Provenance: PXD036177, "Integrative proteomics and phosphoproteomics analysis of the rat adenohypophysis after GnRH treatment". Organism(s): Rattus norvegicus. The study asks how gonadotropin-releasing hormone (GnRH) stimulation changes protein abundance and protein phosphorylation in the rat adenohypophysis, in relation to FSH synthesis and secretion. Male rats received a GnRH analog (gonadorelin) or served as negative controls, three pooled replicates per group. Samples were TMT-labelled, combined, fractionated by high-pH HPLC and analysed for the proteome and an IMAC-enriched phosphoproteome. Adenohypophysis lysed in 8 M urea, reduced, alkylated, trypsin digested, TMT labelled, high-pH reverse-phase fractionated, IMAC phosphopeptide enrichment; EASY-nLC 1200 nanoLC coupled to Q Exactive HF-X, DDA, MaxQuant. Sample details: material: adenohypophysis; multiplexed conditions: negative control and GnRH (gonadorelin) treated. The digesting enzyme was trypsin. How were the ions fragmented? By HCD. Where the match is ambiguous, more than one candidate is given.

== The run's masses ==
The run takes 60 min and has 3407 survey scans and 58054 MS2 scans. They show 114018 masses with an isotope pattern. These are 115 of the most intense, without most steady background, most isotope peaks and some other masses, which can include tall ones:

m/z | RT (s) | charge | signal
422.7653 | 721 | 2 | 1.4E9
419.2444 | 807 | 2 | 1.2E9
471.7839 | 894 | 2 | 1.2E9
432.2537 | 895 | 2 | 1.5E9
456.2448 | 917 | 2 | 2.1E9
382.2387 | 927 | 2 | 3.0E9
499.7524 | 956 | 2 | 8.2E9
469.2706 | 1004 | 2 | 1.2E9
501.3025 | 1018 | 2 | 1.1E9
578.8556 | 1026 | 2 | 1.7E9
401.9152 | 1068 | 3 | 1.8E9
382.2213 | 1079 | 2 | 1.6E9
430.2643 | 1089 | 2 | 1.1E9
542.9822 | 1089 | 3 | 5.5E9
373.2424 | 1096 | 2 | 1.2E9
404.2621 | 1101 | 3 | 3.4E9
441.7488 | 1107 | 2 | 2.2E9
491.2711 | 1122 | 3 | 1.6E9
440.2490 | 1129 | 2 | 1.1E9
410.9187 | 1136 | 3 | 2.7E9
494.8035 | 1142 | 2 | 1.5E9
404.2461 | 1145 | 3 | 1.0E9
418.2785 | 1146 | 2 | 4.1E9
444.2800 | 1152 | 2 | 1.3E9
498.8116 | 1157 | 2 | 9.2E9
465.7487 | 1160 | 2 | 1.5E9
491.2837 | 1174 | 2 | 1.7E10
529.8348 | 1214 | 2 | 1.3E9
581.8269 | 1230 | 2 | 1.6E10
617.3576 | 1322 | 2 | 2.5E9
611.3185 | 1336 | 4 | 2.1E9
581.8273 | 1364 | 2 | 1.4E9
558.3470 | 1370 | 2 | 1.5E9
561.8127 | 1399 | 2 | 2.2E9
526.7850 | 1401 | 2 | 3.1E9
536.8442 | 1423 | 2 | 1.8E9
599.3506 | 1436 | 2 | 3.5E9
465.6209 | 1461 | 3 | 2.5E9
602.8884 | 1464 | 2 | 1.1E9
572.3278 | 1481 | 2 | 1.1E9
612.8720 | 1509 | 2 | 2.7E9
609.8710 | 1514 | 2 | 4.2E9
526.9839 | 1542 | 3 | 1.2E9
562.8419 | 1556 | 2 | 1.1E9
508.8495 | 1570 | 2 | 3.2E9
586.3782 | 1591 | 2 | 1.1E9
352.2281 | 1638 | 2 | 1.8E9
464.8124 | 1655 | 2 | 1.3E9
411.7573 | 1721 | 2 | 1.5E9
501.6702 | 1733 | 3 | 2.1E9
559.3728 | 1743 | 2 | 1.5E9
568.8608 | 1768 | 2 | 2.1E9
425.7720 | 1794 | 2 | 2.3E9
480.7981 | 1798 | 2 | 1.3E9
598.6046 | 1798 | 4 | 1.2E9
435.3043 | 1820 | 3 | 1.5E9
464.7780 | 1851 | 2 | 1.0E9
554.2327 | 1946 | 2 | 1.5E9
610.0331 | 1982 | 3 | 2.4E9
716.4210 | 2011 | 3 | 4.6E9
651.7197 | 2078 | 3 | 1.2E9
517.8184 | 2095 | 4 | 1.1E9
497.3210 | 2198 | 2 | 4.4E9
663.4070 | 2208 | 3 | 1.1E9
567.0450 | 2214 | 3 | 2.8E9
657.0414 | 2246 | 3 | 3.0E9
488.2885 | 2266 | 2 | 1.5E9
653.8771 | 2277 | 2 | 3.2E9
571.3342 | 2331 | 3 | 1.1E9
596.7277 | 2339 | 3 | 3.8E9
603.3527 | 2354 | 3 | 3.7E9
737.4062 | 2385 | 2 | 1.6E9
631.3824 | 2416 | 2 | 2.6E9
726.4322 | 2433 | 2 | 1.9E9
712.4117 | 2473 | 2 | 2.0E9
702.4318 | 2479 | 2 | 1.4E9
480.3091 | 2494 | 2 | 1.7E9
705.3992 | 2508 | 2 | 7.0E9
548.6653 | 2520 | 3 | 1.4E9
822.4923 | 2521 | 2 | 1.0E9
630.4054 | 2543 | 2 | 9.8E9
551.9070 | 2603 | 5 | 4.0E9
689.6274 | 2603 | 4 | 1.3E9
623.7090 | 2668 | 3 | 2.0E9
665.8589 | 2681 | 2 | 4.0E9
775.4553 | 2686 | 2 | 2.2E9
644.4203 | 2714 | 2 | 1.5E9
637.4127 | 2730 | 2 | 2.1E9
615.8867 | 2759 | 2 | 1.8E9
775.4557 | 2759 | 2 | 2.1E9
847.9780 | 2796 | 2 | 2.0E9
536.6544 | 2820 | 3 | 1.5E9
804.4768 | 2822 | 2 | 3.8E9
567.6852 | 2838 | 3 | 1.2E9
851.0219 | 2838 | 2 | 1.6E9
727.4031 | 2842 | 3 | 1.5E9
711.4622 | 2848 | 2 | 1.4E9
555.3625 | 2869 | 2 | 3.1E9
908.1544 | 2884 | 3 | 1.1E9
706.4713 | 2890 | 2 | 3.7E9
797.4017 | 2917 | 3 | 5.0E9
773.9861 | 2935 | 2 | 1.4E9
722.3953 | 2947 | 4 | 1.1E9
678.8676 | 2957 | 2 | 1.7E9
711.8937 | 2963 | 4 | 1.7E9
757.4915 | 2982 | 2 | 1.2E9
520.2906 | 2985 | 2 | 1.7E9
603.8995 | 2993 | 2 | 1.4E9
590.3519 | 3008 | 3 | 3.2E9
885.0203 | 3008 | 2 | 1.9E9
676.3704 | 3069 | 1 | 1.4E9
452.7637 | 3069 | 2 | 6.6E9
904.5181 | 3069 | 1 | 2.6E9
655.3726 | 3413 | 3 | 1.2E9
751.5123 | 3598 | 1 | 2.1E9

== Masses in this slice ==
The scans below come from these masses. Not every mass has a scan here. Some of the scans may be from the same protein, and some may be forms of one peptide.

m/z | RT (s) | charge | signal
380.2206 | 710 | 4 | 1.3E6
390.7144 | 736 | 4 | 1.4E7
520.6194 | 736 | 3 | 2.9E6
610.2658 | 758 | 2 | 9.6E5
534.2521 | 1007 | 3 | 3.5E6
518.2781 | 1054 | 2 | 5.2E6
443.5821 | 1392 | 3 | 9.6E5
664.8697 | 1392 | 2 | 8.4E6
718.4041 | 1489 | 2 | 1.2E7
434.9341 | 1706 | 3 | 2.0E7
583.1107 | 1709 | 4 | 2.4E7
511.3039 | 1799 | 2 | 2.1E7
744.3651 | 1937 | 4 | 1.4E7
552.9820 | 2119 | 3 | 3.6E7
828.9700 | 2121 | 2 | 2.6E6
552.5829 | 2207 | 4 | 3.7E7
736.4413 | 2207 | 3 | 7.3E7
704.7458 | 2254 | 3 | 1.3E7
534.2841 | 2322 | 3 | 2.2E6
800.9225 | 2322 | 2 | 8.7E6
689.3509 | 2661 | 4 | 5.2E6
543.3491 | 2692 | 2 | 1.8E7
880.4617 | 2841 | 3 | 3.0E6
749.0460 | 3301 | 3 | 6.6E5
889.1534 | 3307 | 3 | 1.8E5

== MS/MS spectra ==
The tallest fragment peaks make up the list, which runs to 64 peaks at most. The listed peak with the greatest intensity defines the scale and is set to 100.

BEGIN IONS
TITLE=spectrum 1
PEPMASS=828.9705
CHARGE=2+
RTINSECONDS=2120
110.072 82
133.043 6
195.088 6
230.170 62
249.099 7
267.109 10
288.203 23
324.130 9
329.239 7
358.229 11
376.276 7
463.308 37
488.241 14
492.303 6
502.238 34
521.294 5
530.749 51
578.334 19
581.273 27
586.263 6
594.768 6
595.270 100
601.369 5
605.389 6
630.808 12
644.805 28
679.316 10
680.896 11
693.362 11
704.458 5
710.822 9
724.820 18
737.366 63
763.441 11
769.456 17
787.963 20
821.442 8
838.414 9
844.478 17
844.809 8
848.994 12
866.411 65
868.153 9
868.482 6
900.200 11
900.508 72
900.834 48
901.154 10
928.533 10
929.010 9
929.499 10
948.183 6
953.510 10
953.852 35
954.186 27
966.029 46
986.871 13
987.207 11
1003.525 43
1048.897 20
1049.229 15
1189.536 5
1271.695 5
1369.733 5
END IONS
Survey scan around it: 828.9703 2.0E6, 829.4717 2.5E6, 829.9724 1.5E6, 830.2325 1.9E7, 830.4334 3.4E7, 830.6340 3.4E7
Sequences that fit: {"(tmt)-VYIVHGVQEDLR": "probable, 90%"}
Peak annotations: imm(H) 110.072, tag ion 230.170, y_2 288.203, b_1 329.239, b_2 492.303, b_3 605.389, b_4 704.458, b_10 1369.733

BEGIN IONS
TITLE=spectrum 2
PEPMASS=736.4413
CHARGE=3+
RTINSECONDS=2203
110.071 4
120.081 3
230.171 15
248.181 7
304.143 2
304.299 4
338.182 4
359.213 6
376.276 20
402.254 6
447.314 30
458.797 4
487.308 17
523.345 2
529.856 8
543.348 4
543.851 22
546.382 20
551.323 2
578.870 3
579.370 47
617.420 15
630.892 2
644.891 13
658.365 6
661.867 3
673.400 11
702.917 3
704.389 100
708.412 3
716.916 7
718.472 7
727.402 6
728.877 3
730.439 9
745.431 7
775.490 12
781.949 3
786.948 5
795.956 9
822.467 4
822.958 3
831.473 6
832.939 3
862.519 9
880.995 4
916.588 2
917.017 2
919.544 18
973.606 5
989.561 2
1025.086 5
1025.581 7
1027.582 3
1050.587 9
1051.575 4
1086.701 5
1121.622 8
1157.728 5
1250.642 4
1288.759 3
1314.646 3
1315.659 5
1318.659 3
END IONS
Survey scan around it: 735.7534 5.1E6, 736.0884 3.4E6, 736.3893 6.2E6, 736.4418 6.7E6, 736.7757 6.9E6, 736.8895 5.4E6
Sequences that fit: {"(tmt)-K(tmt)SEIGIAMGSGTAVAK(tmt)": "secure, 99%"}
Peak annotations: tag ion 230.171, y_1 376.276, b_3^2 402.254, y_2 447.314, b_4^2 458.797, b_5^2 487.308, b_6^2 543.851, y_3 546.382, b_7^2 579.370, y_4 617.420, b_8^2 644.891, b_9^2 673.400, y_13^2 702.917, b_10-NH3^2 708.412, b_10^2 716.916, y_5 718.472, parent-H2O^3 730.439, b_11^2 745.431, y_6 775.490, b_12-H2O^2 786.948, b_12^2 795.956, b_13-H2O^2 822.467, b_13-NH3^2 822.958, b_13^2 831.473, y_7 862.519, b_14^2 880.995, b_4 916.588, y_8 919.544, b_5 973.606, y_9 1050.587, b_6 1086.701, y_10 1121.622, b_7 1157.728, b_8 1288.759

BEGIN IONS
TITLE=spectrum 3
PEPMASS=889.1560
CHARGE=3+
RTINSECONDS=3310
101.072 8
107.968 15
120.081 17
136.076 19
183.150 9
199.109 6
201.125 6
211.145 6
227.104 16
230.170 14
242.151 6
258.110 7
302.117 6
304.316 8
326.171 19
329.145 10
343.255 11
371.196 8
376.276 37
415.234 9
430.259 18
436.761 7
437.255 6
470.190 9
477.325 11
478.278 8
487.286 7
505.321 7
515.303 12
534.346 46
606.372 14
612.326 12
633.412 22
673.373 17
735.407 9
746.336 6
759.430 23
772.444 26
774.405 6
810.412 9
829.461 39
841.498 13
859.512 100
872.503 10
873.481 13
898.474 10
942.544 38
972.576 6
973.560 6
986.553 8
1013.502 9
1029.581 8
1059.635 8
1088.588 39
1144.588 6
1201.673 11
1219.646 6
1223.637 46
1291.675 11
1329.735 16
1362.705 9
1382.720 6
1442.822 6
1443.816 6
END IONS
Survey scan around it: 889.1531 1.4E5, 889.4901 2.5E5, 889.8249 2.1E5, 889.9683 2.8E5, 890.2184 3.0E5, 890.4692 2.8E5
Sequences that fit: {"(tmt)-IPFGDITDIQIPLDYETEK(tmt)": "secure, 99%"}
Peak annotations: imm(Q) 101.072, imm(F) 120.081, imm(Y) 136.076, tag ion 230.170, PLD internal 326.171, b_1 343.255, y_1 376.276, y_2 505.321, y_3 606.372, y_8^2 612.326, y_4 735.407, b_5 759.430, b_6 872.503, y_5 898.474, b_7 973.560, y_6 1013.502, b_8 1088.588, b_9 1201.673, y_8 1223.637, b_10 1329.735, b_11 1442.822, b_11 iso1 1443.816

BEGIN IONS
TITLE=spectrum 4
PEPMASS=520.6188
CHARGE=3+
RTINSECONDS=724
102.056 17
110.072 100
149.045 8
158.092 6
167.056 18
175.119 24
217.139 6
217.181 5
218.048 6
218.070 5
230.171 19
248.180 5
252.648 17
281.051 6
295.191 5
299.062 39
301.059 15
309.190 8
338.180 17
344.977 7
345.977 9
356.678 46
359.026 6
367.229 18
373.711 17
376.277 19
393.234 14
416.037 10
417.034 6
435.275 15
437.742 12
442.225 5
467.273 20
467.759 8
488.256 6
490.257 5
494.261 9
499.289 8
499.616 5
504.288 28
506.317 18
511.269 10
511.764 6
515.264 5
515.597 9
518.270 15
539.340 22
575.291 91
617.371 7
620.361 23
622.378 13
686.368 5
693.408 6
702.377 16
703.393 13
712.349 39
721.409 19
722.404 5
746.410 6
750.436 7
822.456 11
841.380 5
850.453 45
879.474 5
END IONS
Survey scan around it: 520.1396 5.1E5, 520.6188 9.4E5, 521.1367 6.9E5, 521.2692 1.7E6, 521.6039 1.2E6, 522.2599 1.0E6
Sequences that fit: {"(tmt)-HHLEQM(ox)YK(tmt)": "secure, 99%"}
Peak annotations: imm(E) 102.056, imm(H) 110.072, tag ion 230.171, b_2^2 252.648, b_3^2 309.190, b_1 367.229, b_4^2 373.711, y_1 376.277, b_5^2 437.742, parent-CH4SO^3 499.289, b_2 504.288, y_2 539.340, b_3 617.371, y_3-CH4SO 622.378, y_3 686.368, b_4 746.410, y_4-CH4SO 750.436, y_5-CH4SO 879.474

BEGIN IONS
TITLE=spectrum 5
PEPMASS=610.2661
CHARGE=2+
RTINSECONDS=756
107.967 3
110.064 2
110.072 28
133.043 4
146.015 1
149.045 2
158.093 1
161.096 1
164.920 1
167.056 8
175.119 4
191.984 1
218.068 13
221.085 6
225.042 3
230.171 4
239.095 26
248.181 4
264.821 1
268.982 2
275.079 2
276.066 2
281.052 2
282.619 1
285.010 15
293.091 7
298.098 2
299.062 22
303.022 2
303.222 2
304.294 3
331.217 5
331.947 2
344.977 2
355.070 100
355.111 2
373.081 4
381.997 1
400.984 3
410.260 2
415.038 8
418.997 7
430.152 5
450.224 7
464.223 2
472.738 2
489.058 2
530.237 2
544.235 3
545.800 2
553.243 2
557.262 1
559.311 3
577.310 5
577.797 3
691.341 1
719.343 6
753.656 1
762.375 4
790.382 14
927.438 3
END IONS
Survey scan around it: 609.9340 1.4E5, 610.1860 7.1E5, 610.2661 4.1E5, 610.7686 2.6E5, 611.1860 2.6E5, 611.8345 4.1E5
Sequences that fit: {"(tmt)-TPMC(cam)AHC(cam)N": "secure, 99%"}
Peak annotations: imm(H) 110.072, imm(C(cam)) 133.043, tag ion 230.171, y_2-H2O 275.079, y_2-NH3 276.066, y_2 293.091, a_1 303.222, b_1 331.217, b_2-H2O 410.260, y_3 430.152, b_6^2 464.223, b_7^2 544.235, b_3 559.311, b_4 719.343, b_5 790.382, b_6 927.438

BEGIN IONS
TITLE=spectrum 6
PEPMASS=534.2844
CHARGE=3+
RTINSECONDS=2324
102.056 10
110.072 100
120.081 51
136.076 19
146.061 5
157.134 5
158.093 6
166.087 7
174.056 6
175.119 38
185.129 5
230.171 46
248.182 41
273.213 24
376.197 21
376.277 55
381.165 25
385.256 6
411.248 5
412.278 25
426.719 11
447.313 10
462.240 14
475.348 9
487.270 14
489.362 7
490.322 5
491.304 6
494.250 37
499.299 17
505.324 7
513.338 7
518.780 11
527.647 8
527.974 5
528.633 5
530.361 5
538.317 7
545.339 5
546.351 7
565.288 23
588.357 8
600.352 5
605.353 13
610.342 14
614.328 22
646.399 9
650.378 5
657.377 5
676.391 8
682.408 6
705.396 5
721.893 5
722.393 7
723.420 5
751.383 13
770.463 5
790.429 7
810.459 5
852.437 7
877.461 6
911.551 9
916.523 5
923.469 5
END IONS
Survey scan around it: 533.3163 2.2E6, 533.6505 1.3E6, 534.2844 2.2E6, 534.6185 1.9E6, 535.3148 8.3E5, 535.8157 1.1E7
Sequences that fit: {"(tmt)-C(triox)LALATHDNPLR": "probable, 90%"}
Peak annotations: imm(H) 110.072, y_1-NH3 158.093, y_1 175.119, tag ion 230.171, y_6^2 376.197, b_1 381.165, y_3 385.256, y_7^2 426.719, y_8^2 462.240, b_2 494.250, y_4 499.299, y_9^2 518.780, b_3 565.288, y_5 614.328, y_6 751.383, y_7 852.437, y_8 923.469

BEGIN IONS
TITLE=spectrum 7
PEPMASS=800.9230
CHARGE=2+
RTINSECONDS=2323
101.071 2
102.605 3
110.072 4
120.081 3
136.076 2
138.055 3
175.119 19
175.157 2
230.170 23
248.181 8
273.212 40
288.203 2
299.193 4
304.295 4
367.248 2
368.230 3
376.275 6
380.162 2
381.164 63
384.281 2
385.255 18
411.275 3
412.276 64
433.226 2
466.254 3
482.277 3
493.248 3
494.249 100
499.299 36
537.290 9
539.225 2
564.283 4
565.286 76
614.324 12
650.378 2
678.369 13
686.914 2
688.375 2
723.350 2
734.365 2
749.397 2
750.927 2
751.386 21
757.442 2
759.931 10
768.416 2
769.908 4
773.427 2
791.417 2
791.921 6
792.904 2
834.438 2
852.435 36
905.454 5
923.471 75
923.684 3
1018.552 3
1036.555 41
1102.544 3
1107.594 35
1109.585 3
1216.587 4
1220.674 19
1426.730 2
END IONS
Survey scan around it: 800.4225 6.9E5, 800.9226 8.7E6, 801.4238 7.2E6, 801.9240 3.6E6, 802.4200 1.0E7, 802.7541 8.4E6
The same neutral mass as scan 6, in a different charge state and at about the same time. Recurring here: scan 6's b_3, y_1, y_3, y_4, y_5, y_6, y_7 and y_8.
Sequences that fit: {"(tmt)-C(triox)LALATHDNPLR": "probable, 90%"}
Peak annotations: imm(H) 110.072, y_1 175.119, tag ion 230.170, y_2 288.203, y_3-H2O 367.248, y_3-NH3 368.230, b_1 381.164, y_3 385.255, a_2 466.254, y_4-NH3 482.277, b_2 494.249, y_4 499.299, a_3 537.290, b_3 565.286, y_5 614.324, a_4 650.378, b_4 678.369, y_6-NH3 734.365, y_6 751.386, parent-H2O^2 791.921, y_7 852.435, y_8-H2O 905.454, y_8 923.471, y_9-H2O 1018.552, y_9 1036.555, b_8 1102.544, y_10 1107.594, b_9 1216.587, y_11 1220.674, b_11 1426.730

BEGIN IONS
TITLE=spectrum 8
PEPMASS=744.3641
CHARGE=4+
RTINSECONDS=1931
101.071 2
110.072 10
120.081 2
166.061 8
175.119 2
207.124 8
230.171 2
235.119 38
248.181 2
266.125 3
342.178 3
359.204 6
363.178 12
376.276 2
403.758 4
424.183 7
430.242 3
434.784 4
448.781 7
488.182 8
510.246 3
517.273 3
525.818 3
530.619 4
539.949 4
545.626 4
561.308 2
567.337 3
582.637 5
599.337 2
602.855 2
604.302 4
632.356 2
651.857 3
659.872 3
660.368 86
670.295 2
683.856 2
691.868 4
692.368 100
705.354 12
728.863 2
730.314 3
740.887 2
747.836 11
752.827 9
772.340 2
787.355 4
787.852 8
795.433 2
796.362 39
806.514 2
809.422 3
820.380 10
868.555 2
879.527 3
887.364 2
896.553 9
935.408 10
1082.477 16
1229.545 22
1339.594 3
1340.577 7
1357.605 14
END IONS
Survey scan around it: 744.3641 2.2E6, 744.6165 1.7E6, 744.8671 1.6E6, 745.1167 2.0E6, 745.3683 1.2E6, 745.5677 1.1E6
Sequences that fit: {"(tmt)-RVPVSQPGM(ox)ADPHQFFDDTSSAPSR": "secure, 99%"}
Peak annotations: imm(Q) 101.071, imm(H) 110.072, imm(F) 120.081, y_1 175.119, PH-CO internal 207.124, tag ion 230.171, PH internal 235.119, HQ internal 266.125, y_3-NH3 342.178, y_3 359.204, PHQ internal 363.178, y_4 430.242, b_6^2 448.781, PGM(ox)AD internal 488.182, PHQF internal 510.246, y_5 517.273, b_8^2 525.818, b_13^3 539.949, b_14^3 582.637, b_9^2 599.337, y_6 604.302, y_12-H2O^2 670.295, b_11-NH3^2 683.856, b_11^2 692.368, y_7 705.354, b_12^2 740.887, y_13^2 747.836, PHQFFD internal 772.340, y_14-H2O^2 787.355, y_14-NH3^2 787.852, y_14^2 796.362, b_13^2 809.422, y_8 820.380, a_6 868.555, b_6-NH3 879.527, b_6 896.553, y_9 935.408, y_10 1082.477, y_11 1229.545, y_12-H2O 1339.594, y_12-NH3 1340.577, y_12 1357.605

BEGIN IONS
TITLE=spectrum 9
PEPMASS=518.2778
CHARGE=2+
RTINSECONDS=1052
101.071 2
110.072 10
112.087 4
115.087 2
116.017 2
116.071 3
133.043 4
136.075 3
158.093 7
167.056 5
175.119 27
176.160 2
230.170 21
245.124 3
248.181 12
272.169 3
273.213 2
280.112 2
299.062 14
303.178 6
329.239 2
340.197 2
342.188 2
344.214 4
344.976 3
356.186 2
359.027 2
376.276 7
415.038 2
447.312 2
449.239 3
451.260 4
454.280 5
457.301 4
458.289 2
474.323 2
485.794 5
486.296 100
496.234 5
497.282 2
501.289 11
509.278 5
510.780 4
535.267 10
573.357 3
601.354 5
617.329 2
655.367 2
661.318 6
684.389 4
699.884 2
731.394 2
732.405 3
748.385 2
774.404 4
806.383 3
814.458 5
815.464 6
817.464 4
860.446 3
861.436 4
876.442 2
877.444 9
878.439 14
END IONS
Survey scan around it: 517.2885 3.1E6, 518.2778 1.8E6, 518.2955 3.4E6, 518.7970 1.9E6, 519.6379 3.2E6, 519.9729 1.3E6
Sequences that fit: unknown

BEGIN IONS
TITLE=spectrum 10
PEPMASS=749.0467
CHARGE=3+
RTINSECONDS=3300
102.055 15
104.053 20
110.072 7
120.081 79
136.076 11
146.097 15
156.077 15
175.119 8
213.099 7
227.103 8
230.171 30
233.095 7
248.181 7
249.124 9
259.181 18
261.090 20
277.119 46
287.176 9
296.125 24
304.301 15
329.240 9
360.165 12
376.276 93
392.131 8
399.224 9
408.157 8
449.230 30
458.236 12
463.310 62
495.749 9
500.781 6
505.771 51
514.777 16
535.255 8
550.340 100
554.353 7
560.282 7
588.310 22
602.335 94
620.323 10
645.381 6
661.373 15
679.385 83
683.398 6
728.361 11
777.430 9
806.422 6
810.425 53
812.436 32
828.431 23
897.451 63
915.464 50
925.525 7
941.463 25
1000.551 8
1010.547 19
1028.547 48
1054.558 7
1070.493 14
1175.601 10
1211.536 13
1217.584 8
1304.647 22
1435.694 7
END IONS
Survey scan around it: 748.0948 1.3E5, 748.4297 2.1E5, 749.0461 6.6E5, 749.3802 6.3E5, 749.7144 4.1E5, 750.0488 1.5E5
Sequences that fit: {"(tmt)-GSLDPESIFEMMESSK(tmt)": "secure, 99%"}
Peak annotations: imm(E) 102.055, imm(M) 104.053, imm(F) 120.081, PE internal 227.103, tag ion 230.171, EM-CO internal 233.095, FE-CO internal 249.124, EM internal 261.090, FE internal 277.119, y_1 376.276, EMM internal 392.131, FEM internal 408.157, y_2 463.310, y_3 550.340, b_4 602.335, y_4-H2O 661.373, y_4 679.385, y_5 810.425, b_6 828.431, b_7-H2O 897.451, b_7 915.464, y_6 941.463, a_8 1000.551, b_8 1028.547, y_8 1217.584, b_10 1304.647, b_11 1435.694

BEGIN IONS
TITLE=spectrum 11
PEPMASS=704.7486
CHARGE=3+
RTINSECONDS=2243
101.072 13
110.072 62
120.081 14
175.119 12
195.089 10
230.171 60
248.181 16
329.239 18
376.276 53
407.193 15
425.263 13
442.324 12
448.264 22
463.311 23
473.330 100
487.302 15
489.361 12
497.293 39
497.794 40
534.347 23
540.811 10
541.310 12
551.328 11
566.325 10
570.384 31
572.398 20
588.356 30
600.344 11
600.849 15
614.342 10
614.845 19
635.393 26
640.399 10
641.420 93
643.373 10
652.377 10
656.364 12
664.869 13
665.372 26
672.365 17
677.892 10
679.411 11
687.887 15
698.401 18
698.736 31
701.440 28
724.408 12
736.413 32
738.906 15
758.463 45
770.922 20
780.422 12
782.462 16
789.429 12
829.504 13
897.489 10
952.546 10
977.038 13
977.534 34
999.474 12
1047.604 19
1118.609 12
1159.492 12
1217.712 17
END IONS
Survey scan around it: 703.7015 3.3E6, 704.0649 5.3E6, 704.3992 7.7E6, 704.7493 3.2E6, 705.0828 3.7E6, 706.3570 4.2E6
Sequences that fit: {"(tmt)-VLQAPPPDIGHGEVPK(tmt)": "secure, 99%"}
Peak annotations: imm(Q) 101.072, imm(H) 110.072, GH internal 195.089, tag ion 230.171, b_1 329.239, y_1 376.276, PPPD internal 407.193, b_2 442.324, y_6^2 448.264, y_2 473.330, b_3 570.384, y_3 572.398, b_4 641.420, b_11^2 677.892, y_11^2 687.887, y_4 701.440, y_12^2 736.413, y_5 758.463, b_13^2 770.922, y_7 952.546, b_8 1047.604, b_10 1217.712

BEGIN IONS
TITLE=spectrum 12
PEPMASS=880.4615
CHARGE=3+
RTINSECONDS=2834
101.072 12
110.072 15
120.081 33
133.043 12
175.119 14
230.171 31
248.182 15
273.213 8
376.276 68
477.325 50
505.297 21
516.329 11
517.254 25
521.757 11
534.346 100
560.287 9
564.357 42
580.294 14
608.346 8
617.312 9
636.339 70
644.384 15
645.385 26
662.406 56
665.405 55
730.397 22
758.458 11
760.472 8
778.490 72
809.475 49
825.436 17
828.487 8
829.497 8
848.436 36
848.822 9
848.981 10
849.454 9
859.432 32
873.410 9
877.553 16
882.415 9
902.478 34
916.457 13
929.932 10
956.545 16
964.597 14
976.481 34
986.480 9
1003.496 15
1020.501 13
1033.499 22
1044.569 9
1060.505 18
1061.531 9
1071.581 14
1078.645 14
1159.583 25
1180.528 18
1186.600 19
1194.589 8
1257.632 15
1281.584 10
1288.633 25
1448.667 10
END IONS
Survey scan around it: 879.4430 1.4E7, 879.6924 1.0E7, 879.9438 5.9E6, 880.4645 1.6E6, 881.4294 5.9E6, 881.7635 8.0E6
Sequences that fit: {"(tmt)-DGSAGLEGSGVEC(cam)LNSVLTSTK(tmt)": "secure, 99%"}
Peak annotations: imm(C(cam)) 133.043, tag ion 230.171, y_1 376.276, y_2 477.325, b_4 560.287, y_3 564.357, b_5 617.312, y_4 665.405, b_6 730.397, y_5-H2O 760.472, y_5 778.490, b_7 859.432, y_6 877.553, b_8 916.457, y_7 964.597, b_9 1003.496, b_10 1060.505, y_8 1078.645, b_11 1159.583, b_12 1288.633, b_13 1448.667

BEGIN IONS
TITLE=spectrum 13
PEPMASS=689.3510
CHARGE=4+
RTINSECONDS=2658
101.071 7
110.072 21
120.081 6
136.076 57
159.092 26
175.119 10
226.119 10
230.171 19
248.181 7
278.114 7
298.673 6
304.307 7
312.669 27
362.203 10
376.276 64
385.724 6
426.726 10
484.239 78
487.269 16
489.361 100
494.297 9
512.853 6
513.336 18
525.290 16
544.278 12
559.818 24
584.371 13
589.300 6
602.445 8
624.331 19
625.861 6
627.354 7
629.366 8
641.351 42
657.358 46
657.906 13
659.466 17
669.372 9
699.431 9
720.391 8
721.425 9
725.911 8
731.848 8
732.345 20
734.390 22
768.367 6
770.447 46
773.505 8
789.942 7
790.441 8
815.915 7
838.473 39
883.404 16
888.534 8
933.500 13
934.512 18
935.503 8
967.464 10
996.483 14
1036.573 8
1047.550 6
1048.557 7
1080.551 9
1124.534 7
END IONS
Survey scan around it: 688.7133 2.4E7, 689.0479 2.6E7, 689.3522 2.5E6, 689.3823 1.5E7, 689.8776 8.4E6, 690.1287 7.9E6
Sequences that fit: {"(tmt)-DK(tmt)DGLMYWYQLDQDHNVR": "secure, 99%"}
Peak annotations: imm(Q) 101.071, imm(H) 110.072, imm(Y) 136.076, imm(W) 159.092, y_1 175.119, tag ion 230.171, b_5^2 494.297, y_4 525.290, b_6^2 559.818, b_7^2 641.351, b_8^2 734.390, y_6 768.367, b_9^2 815.915, y_7 883.404, y_8 996.483, y_9 1124.534
Probable second peptide in the scan: (tmt)-GPC(cam)IIYNEDNGIIK(tmt)/3 at m/z 688.71, with y_1 376.276, y_2 489.361, b_3 544.278, y_3 602.445, b_4 657.358, y_4 659.466, b_5 770.447, y_5 773.505, y_6 888.534, b_7 1047.550

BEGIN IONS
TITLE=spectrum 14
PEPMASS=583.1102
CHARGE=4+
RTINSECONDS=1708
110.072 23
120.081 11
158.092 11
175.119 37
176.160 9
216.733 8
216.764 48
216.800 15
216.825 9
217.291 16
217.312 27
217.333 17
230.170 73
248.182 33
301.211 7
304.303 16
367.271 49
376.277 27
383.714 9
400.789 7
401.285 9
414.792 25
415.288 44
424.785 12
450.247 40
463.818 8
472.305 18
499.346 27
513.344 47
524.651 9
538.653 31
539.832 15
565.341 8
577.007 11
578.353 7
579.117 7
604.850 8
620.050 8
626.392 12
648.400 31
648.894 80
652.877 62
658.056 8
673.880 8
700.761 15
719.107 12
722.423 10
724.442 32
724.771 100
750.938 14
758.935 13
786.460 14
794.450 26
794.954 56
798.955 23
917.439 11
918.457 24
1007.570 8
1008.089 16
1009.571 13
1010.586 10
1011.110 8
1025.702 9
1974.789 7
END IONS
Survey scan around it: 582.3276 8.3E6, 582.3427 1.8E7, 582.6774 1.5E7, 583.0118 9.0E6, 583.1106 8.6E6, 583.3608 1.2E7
Sequences that fit: {"(tmt)-LEK(tmt)PVPETEDK(tmt)K(tmt)": "secure, 99%"}
Peak annotations: tag ion 230.170, y_2^2 367.271, y_1 376.277, b_3^2 415.288, y_3^2 424.785, b_2 472.305, b_5^2 513.344, y_5^2 539.832, y_10^3 620.050, b_7^2 626.392, y_7^2 652.877, y_9^2 750.938, b_10^2 798.955

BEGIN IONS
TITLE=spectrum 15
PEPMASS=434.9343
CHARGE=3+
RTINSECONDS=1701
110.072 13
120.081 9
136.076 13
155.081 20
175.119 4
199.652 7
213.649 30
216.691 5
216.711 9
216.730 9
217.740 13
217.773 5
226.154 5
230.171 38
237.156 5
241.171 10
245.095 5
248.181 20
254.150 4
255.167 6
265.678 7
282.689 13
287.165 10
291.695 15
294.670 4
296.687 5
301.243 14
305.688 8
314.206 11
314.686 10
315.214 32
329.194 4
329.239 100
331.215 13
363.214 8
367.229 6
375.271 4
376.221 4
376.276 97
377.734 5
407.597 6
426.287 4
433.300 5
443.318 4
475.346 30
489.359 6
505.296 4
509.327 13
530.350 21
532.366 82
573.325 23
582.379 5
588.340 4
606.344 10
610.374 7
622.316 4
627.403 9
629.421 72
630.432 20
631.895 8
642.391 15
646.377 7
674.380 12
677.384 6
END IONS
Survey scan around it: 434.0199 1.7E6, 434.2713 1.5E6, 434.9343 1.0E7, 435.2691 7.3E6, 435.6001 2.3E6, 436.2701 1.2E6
Sequences that fit: {"(tmt)-VPM(ox)TPGVK(tmt)": "secure, 99%"}
Peak annotations: PG internal 155.081, tag ion 230.171, PM(ox) internal 245.095, PGV internal 254.150, a_1 301.243, y_4^2 315.214, b_1 329.239, y_1 376.276, b_2 426.287, y_2 475.346, b_3-CH4SO 509.327, y_3 532.366, b_3 573.325, b_4-CH4SO 610.374, y_4 629.421, a_4 646.377, b_4 674.380
Probable second peptide in the scan: (tmt)-FQTAPPGK(tmt)/3 at m/z 435.26, with y_2 433.300, b_2 505.296, y_3 530.350, b_3 606.344, y_4 627.403, b_4 677.384

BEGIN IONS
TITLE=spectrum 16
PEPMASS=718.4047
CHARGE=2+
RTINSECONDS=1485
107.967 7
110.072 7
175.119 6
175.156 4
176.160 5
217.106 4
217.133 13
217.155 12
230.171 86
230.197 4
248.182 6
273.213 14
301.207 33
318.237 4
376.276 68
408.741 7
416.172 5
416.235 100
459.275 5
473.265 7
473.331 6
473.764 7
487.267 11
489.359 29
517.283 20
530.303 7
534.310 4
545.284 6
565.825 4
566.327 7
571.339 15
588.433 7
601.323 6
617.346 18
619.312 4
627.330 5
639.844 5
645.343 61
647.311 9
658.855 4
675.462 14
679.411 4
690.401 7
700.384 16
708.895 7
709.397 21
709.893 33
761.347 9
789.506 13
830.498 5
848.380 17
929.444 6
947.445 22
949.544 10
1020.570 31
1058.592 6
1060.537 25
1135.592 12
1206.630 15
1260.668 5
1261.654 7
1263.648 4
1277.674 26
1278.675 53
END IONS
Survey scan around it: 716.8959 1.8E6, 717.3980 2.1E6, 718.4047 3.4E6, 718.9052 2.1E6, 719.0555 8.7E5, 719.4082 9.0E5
Sequences that fit: {"(tmt)-AN(deam)AC(cam)NSVIK(tmt)": "secure, 99%"}
Peak annotations: tag ion 230.171, a_1 273.213, b_1 301.207, y_1 376.276, b_2 416.235, a_3 459.275, b_3 487.267, y_2 489.359, y_3 588.433, a_4 619.312, b_4 647.311, y_4 675.462, parent-H2O^2 709.397, parent-NH3^2 709.893, b_5 761.347, y_5 789.506, b_6 848.380, b_7-H2O 929.444, b_7 947.445, y_6 949.544, y_7 1020.570, b_8 1060.537, y_8 1135.592

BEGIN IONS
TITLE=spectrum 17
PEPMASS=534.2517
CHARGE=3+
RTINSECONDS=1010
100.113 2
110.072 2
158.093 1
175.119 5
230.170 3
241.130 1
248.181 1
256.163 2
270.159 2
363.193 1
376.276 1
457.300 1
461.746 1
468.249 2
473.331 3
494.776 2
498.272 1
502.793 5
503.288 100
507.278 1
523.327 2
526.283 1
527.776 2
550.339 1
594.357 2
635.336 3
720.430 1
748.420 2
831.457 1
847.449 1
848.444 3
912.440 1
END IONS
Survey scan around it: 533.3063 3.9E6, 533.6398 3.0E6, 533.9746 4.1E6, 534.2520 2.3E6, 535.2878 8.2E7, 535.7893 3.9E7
Sequences that fit: {"(tmt)-ATHADSGSYFC(cam)R": "probable, 90%"}
Peak annotations: imm(H) 110.072, y_1-NH3 158.093, y_1 175.119, tag ion 230.170, b_3^2 270.159, b_5^2 363.193

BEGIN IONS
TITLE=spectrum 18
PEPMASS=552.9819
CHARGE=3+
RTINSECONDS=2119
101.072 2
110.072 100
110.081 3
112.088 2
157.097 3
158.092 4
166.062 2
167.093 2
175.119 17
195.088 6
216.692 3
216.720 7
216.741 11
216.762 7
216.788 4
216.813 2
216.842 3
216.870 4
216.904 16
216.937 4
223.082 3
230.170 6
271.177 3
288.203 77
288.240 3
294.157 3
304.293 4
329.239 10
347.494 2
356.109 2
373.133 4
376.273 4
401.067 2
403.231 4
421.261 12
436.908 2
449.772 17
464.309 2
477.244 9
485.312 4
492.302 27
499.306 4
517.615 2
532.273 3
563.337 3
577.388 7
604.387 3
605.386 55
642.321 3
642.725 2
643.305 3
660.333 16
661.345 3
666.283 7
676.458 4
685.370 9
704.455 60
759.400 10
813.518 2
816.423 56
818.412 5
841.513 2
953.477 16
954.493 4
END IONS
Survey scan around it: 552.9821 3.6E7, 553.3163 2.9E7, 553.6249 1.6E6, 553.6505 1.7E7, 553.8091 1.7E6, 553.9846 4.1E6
Same neutral mass as scan 1, in a different charge state and at about the same time. The peaks in common include that scan's b_1, b_2, b_3, b_4 and y_2.
Sequences that fit: {"(tmt)-VYIVHGVQEDLR": "secure, 99%"}
Peak annotations: imm(Q) 101.072, imm(H) 110.072, imm(R-NH3) 112.088, GV internal 157.097, y_1-NH3 158.092, HG-CO internal 167.093, y_1 175.119, HG internal 195.088, tag ion 230.170, y_2-NH3 271.177, y_2 288.203, VHG internal 294.157, b_1 329.239, QED internal 373.133, y_3 403.231, b_5^2 421.261, b_6^2 449.772, a_2 464.309, y_8^2 477.244, b_2 492.302, b_7^2 499.306, y_4 532.273, b_8^2 563.337, a_3 577.388, b_3 605.386, y_5-H2O 642.321, y_5-NH3 643.305, y_5 660.333, a_4 676.458, b_10^2 685.370, b_4 704.455, y_6 759.400, a_5 813.518, y_7 816.423, b_5 841.513, y_8 953.477

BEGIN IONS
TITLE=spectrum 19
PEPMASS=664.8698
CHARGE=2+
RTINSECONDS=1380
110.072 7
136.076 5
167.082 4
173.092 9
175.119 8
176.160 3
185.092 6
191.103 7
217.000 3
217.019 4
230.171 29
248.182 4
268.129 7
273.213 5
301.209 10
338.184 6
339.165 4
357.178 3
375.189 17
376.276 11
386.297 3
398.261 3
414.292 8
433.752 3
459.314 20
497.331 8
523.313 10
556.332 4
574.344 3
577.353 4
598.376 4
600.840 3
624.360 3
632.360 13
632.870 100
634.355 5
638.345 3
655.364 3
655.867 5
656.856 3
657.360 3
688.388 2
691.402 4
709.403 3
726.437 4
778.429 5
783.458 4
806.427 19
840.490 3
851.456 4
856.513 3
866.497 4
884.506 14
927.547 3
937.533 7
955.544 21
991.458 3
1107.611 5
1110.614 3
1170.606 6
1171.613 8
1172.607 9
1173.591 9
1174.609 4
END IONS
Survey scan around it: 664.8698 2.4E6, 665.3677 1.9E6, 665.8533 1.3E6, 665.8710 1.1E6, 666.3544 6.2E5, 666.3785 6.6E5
Sequences that fit: {"(tmt)-AIYNN(deam)M(ox)K(tmt)": "secure, 99%"}
Peak annotations: imm(Y) 136.076, tag ion 230.171, a_1 273.213, b_1 301.209, y_1 376.276, a_2 386.297, b_2 414.292, y_2-CH4SO 459.314, y_2 523.313, y_3-CH4SO 574.344, b_3 577.353, parent-CH4SO^2 632.870, y_3 638.345, parent-H2O^2 655.867, y_4-CH4SO 688.388, b_4 691.402, a_5 778.429, b_5 806.427

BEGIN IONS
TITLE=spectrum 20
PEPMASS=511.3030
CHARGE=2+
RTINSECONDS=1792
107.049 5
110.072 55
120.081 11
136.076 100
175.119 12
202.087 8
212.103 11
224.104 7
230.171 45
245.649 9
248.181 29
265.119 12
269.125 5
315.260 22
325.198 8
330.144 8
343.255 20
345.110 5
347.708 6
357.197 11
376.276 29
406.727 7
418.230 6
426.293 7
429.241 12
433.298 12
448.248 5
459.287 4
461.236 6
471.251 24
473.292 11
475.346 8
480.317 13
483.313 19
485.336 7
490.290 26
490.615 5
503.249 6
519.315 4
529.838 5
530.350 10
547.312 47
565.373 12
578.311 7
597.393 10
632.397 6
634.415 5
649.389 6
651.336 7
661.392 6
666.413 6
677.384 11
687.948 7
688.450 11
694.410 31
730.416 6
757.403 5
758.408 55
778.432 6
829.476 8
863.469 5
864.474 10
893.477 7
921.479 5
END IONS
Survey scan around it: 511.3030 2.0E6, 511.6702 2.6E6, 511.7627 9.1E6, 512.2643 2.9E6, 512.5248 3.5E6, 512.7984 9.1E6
Sequences that fit: no confident match

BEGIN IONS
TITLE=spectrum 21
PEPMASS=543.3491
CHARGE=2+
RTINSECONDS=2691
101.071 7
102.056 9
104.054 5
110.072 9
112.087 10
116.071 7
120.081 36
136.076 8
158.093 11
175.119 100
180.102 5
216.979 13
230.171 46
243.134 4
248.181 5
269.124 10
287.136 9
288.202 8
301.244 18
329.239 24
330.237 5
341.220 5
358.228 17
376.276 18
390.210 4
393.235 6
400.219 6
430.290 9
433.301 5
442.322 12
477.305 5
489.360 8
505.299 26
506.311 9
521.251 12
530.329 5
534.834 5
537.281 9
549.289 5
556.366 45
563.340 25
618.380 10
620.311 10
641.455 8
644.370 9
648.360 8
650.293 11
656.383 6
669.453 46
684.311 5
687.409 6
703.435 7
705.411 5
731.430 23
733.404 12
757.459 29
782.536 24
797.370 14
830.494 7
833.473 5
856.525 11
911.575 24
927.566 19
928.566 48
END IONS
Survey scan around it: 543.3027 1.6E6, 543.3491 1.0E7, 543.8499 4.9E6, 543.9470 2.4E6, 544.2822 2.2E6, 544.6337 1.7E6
Sequences that fit: {"(tmt)-VLNILER": "probable, 95%"}
Peak annotations: imm(E) 102.056, imm(R-NH3) 112.087, y_1-NH3 158.093, y_1 175.119, tag ion 230.171, y_2-NH3 287.136, a_1 301.244, b_1 329.239, LNI internal 341.220, y_3-NH3 400.219, b_2 442.322, y_4 530.329, parent-NH3^2 534.834, b_3 556.366, a_4 641.455, y_5 644.370, b_4 669.453, y_6 757.459, b_5 782.536, b_6 911.575

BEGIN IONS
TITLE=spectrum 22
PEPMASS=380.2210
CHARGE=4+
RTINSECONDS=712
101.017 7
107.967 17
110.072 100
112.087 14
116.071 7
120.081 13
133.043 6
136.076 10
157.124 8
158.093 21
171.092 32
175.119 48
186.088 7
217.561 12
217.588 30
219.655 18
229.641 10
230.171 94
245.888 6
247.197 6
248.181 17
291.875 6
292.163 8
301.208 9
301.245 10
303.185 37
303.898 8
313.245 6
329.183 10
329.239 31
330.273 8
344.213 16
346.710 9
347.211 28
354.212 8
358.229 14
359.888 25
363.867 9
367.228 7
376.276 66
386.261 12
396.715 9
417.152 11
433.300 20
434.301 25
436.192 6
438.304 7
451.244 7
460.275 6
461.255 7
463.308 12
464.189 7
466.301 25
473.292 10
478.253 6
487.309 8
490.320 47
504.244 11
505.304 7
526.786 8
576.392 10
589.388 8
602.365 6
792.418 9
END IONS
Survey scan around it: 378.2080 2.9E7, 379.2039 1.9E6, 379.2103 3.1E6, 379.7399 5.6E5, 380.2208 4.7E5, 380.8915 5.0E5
Sequences that fit: {"(tmt)-VHPNDHVNK(tmt)": "secure, 99%"}
Peak annotations: imm(H) 110.072, tag ion 230.171, a_1 301.245, b_1 329.239, y_1 376.276, b_5^2 396.715, a_2 438.304, HPND internal 464.189, b_2 466.301, y_2-NH3 473.292, y_2 490.320, y_7^2 526.786, y_3 589.388, b_5 792.418

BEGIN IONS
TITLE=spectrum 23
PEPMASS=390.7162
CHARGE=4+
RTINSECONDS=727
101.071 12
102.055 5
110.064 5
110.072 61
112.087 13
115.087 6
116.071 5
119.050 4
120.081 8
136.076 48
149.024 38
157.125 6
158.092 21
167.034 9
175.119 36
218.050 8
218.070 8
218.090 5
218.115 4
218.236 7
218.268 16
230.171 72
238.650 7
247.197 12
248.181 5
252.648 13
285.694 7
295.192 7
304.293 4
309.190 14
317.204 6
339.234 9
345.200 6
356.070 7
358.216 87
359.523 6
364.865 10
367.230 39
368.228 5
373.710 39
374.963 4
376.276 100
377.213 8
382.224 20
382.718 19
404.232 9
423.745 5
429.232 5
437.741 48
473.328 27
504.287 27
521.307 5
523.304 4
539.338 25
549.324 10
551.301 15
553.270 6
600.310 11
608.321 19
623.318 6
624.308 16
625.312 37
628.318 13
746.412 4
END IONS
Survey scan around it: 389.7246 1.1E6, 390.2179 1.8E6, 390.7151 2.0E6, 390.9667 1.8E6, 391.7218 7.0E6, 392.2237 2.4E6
Same neutral mass as scan 4, at another charge and at about the same time. The peaks in common include scan 4's b_2, b_2^2, b_3^2, b_4, b_4^2, b_5^2, y_1 and y_2.
Sequences that fit: {"(tmt)-HHLEQM(ox)YK(tmt)": "secure, 99%"}
Peak annotations: imm(Q) 101.071, imm(E) 102.055, imm(H) 110.072, imm(Y) 136.076, tag ion 230.171, b_2^2 252.648, b_3^2 309.190, a_1 339.234, b_1 367.230, b_4^2 373.710, y_1 376.276, b_5-NH3^2 429.232, b_5^2 437.741, b_2 504.287, y_2 539.338, b_4 746.412

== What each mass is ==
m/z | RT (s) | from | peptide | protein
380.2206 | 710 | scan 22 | (tmt)-VHPNDHVNK(tmt) | Fh
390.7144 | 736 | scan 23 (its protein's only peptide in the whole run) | (tmt)-HHLEQM(ox)YK(tmt) | Tmem201 (rests on one peptide)
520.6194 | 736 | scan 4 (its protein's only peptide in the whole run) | (tmt)-HHLEQM(ox)YK(tmt) | Tmem201 (rests on one peptide)
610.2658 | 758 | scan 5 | (tmt)-TPMC(cam)AHC(cam)N | Pdlim5
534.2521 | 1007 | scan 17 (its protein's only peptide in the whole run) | (tmt)-ATHADSGSYFC(cam)R | Fcgr3a (rests on one peptide)
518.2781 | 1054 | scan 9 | unassigned | -
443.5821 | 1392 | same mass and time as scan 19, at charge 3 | (tmt)-AIYNN(deam)M(ox)K(tmt) | Atp2a2 (or a close relative)
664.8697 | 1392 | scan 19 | (tmt)-AIYNN(deam)M(ox)K(tmt) | Atp2a2 (or a close relative)
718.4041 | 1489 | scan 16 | (tmt)-AN(deam)AC(cam)NSVIK(tmt) | Atp2a2
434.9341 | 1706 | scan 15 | (tmt)-VPM(ox)TPGVK(tmt) | Atp2a2
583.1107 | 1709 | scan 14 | (tmt)-LEK(tmt)PVPETEDK(tmt)K(tmt) | Rsf1
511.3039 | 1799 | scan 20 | unassigned | -
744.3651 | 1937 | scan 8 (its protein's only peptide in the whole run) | (tmt)-RVPVSQPGM(ox)ADPHQFFDDTSSAPSR | Yif1b (rests on one peptide)
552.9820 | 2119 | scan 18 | (tmt)-VYIVHGVQEDLR | Exosc7
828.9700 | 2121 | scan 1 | (tmt)-VYIVHGVQEDLR | Exosc7
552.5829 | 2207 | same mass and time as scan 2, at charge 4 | (tmt)-K(tmt)SEIGIAMGSGTAVAK(tmt) | Atp2a2
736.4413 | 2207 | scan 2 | (tmt)-K(tmt)SEIGIAMGSGTAVAK(tmt) | Atp2a2
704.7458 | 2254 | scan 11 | (tmt)-VLQAPPPDIGHGEVPK(tmt) | Rsf1
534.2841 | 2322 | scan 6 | (tmt)-C(triox)LALATHDNPLR | Atp2a2
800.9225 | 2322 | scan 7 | (tmt)-C(triox)LALATHDNPLR | Atp2a2
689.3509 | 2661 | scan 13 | (tmt)-DK(tmt)DGLMYWYQLDQDHNVR | Rsf1
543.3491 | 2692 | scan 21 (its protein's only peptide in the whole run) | (tmt)-VLNILER | Armcx1 (rests on one peptide)
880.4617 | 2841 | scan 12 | (tmt)-DGSAGLEGSGVEC(cam)LNSVLTSTK(tmt) | Rsf1
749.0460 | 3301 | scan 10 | (tmt)-GSLDPESIFEMMESSK(tmt) | a variant or close relative of Exosc7
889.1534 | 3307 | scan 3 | (tmt)-IPFGDITDIQIPLDYETEK(tmt) | Ppie

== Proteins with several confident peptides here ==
- Scans 1, 10 and 18: 2 peptides of Ribosomal RNA-processing protein 42 (Exosc7, A0ABK0M8G9) or of its close relatives.
- Scans 2, 6, 7, 15, 16 and 19: 5 peptides of Sarcoplasmic/endoplasmic reticulum calcium ATPase 2 (Atp2a2, P11507). These scans cover residues 468-476, 534-541, 560-571, 712-727 and 751-757 of its 1043 residues. 1 of the peptides could also come from a close relative.
- Scans 11, 12, 13 and 14: 4 peptides of Remodeling and spacing factor 1 (Rsf1, D3ZGQ8). These scans cover residues 54-69, 161-178, 299-310 and 482-503 of its 1448 residues.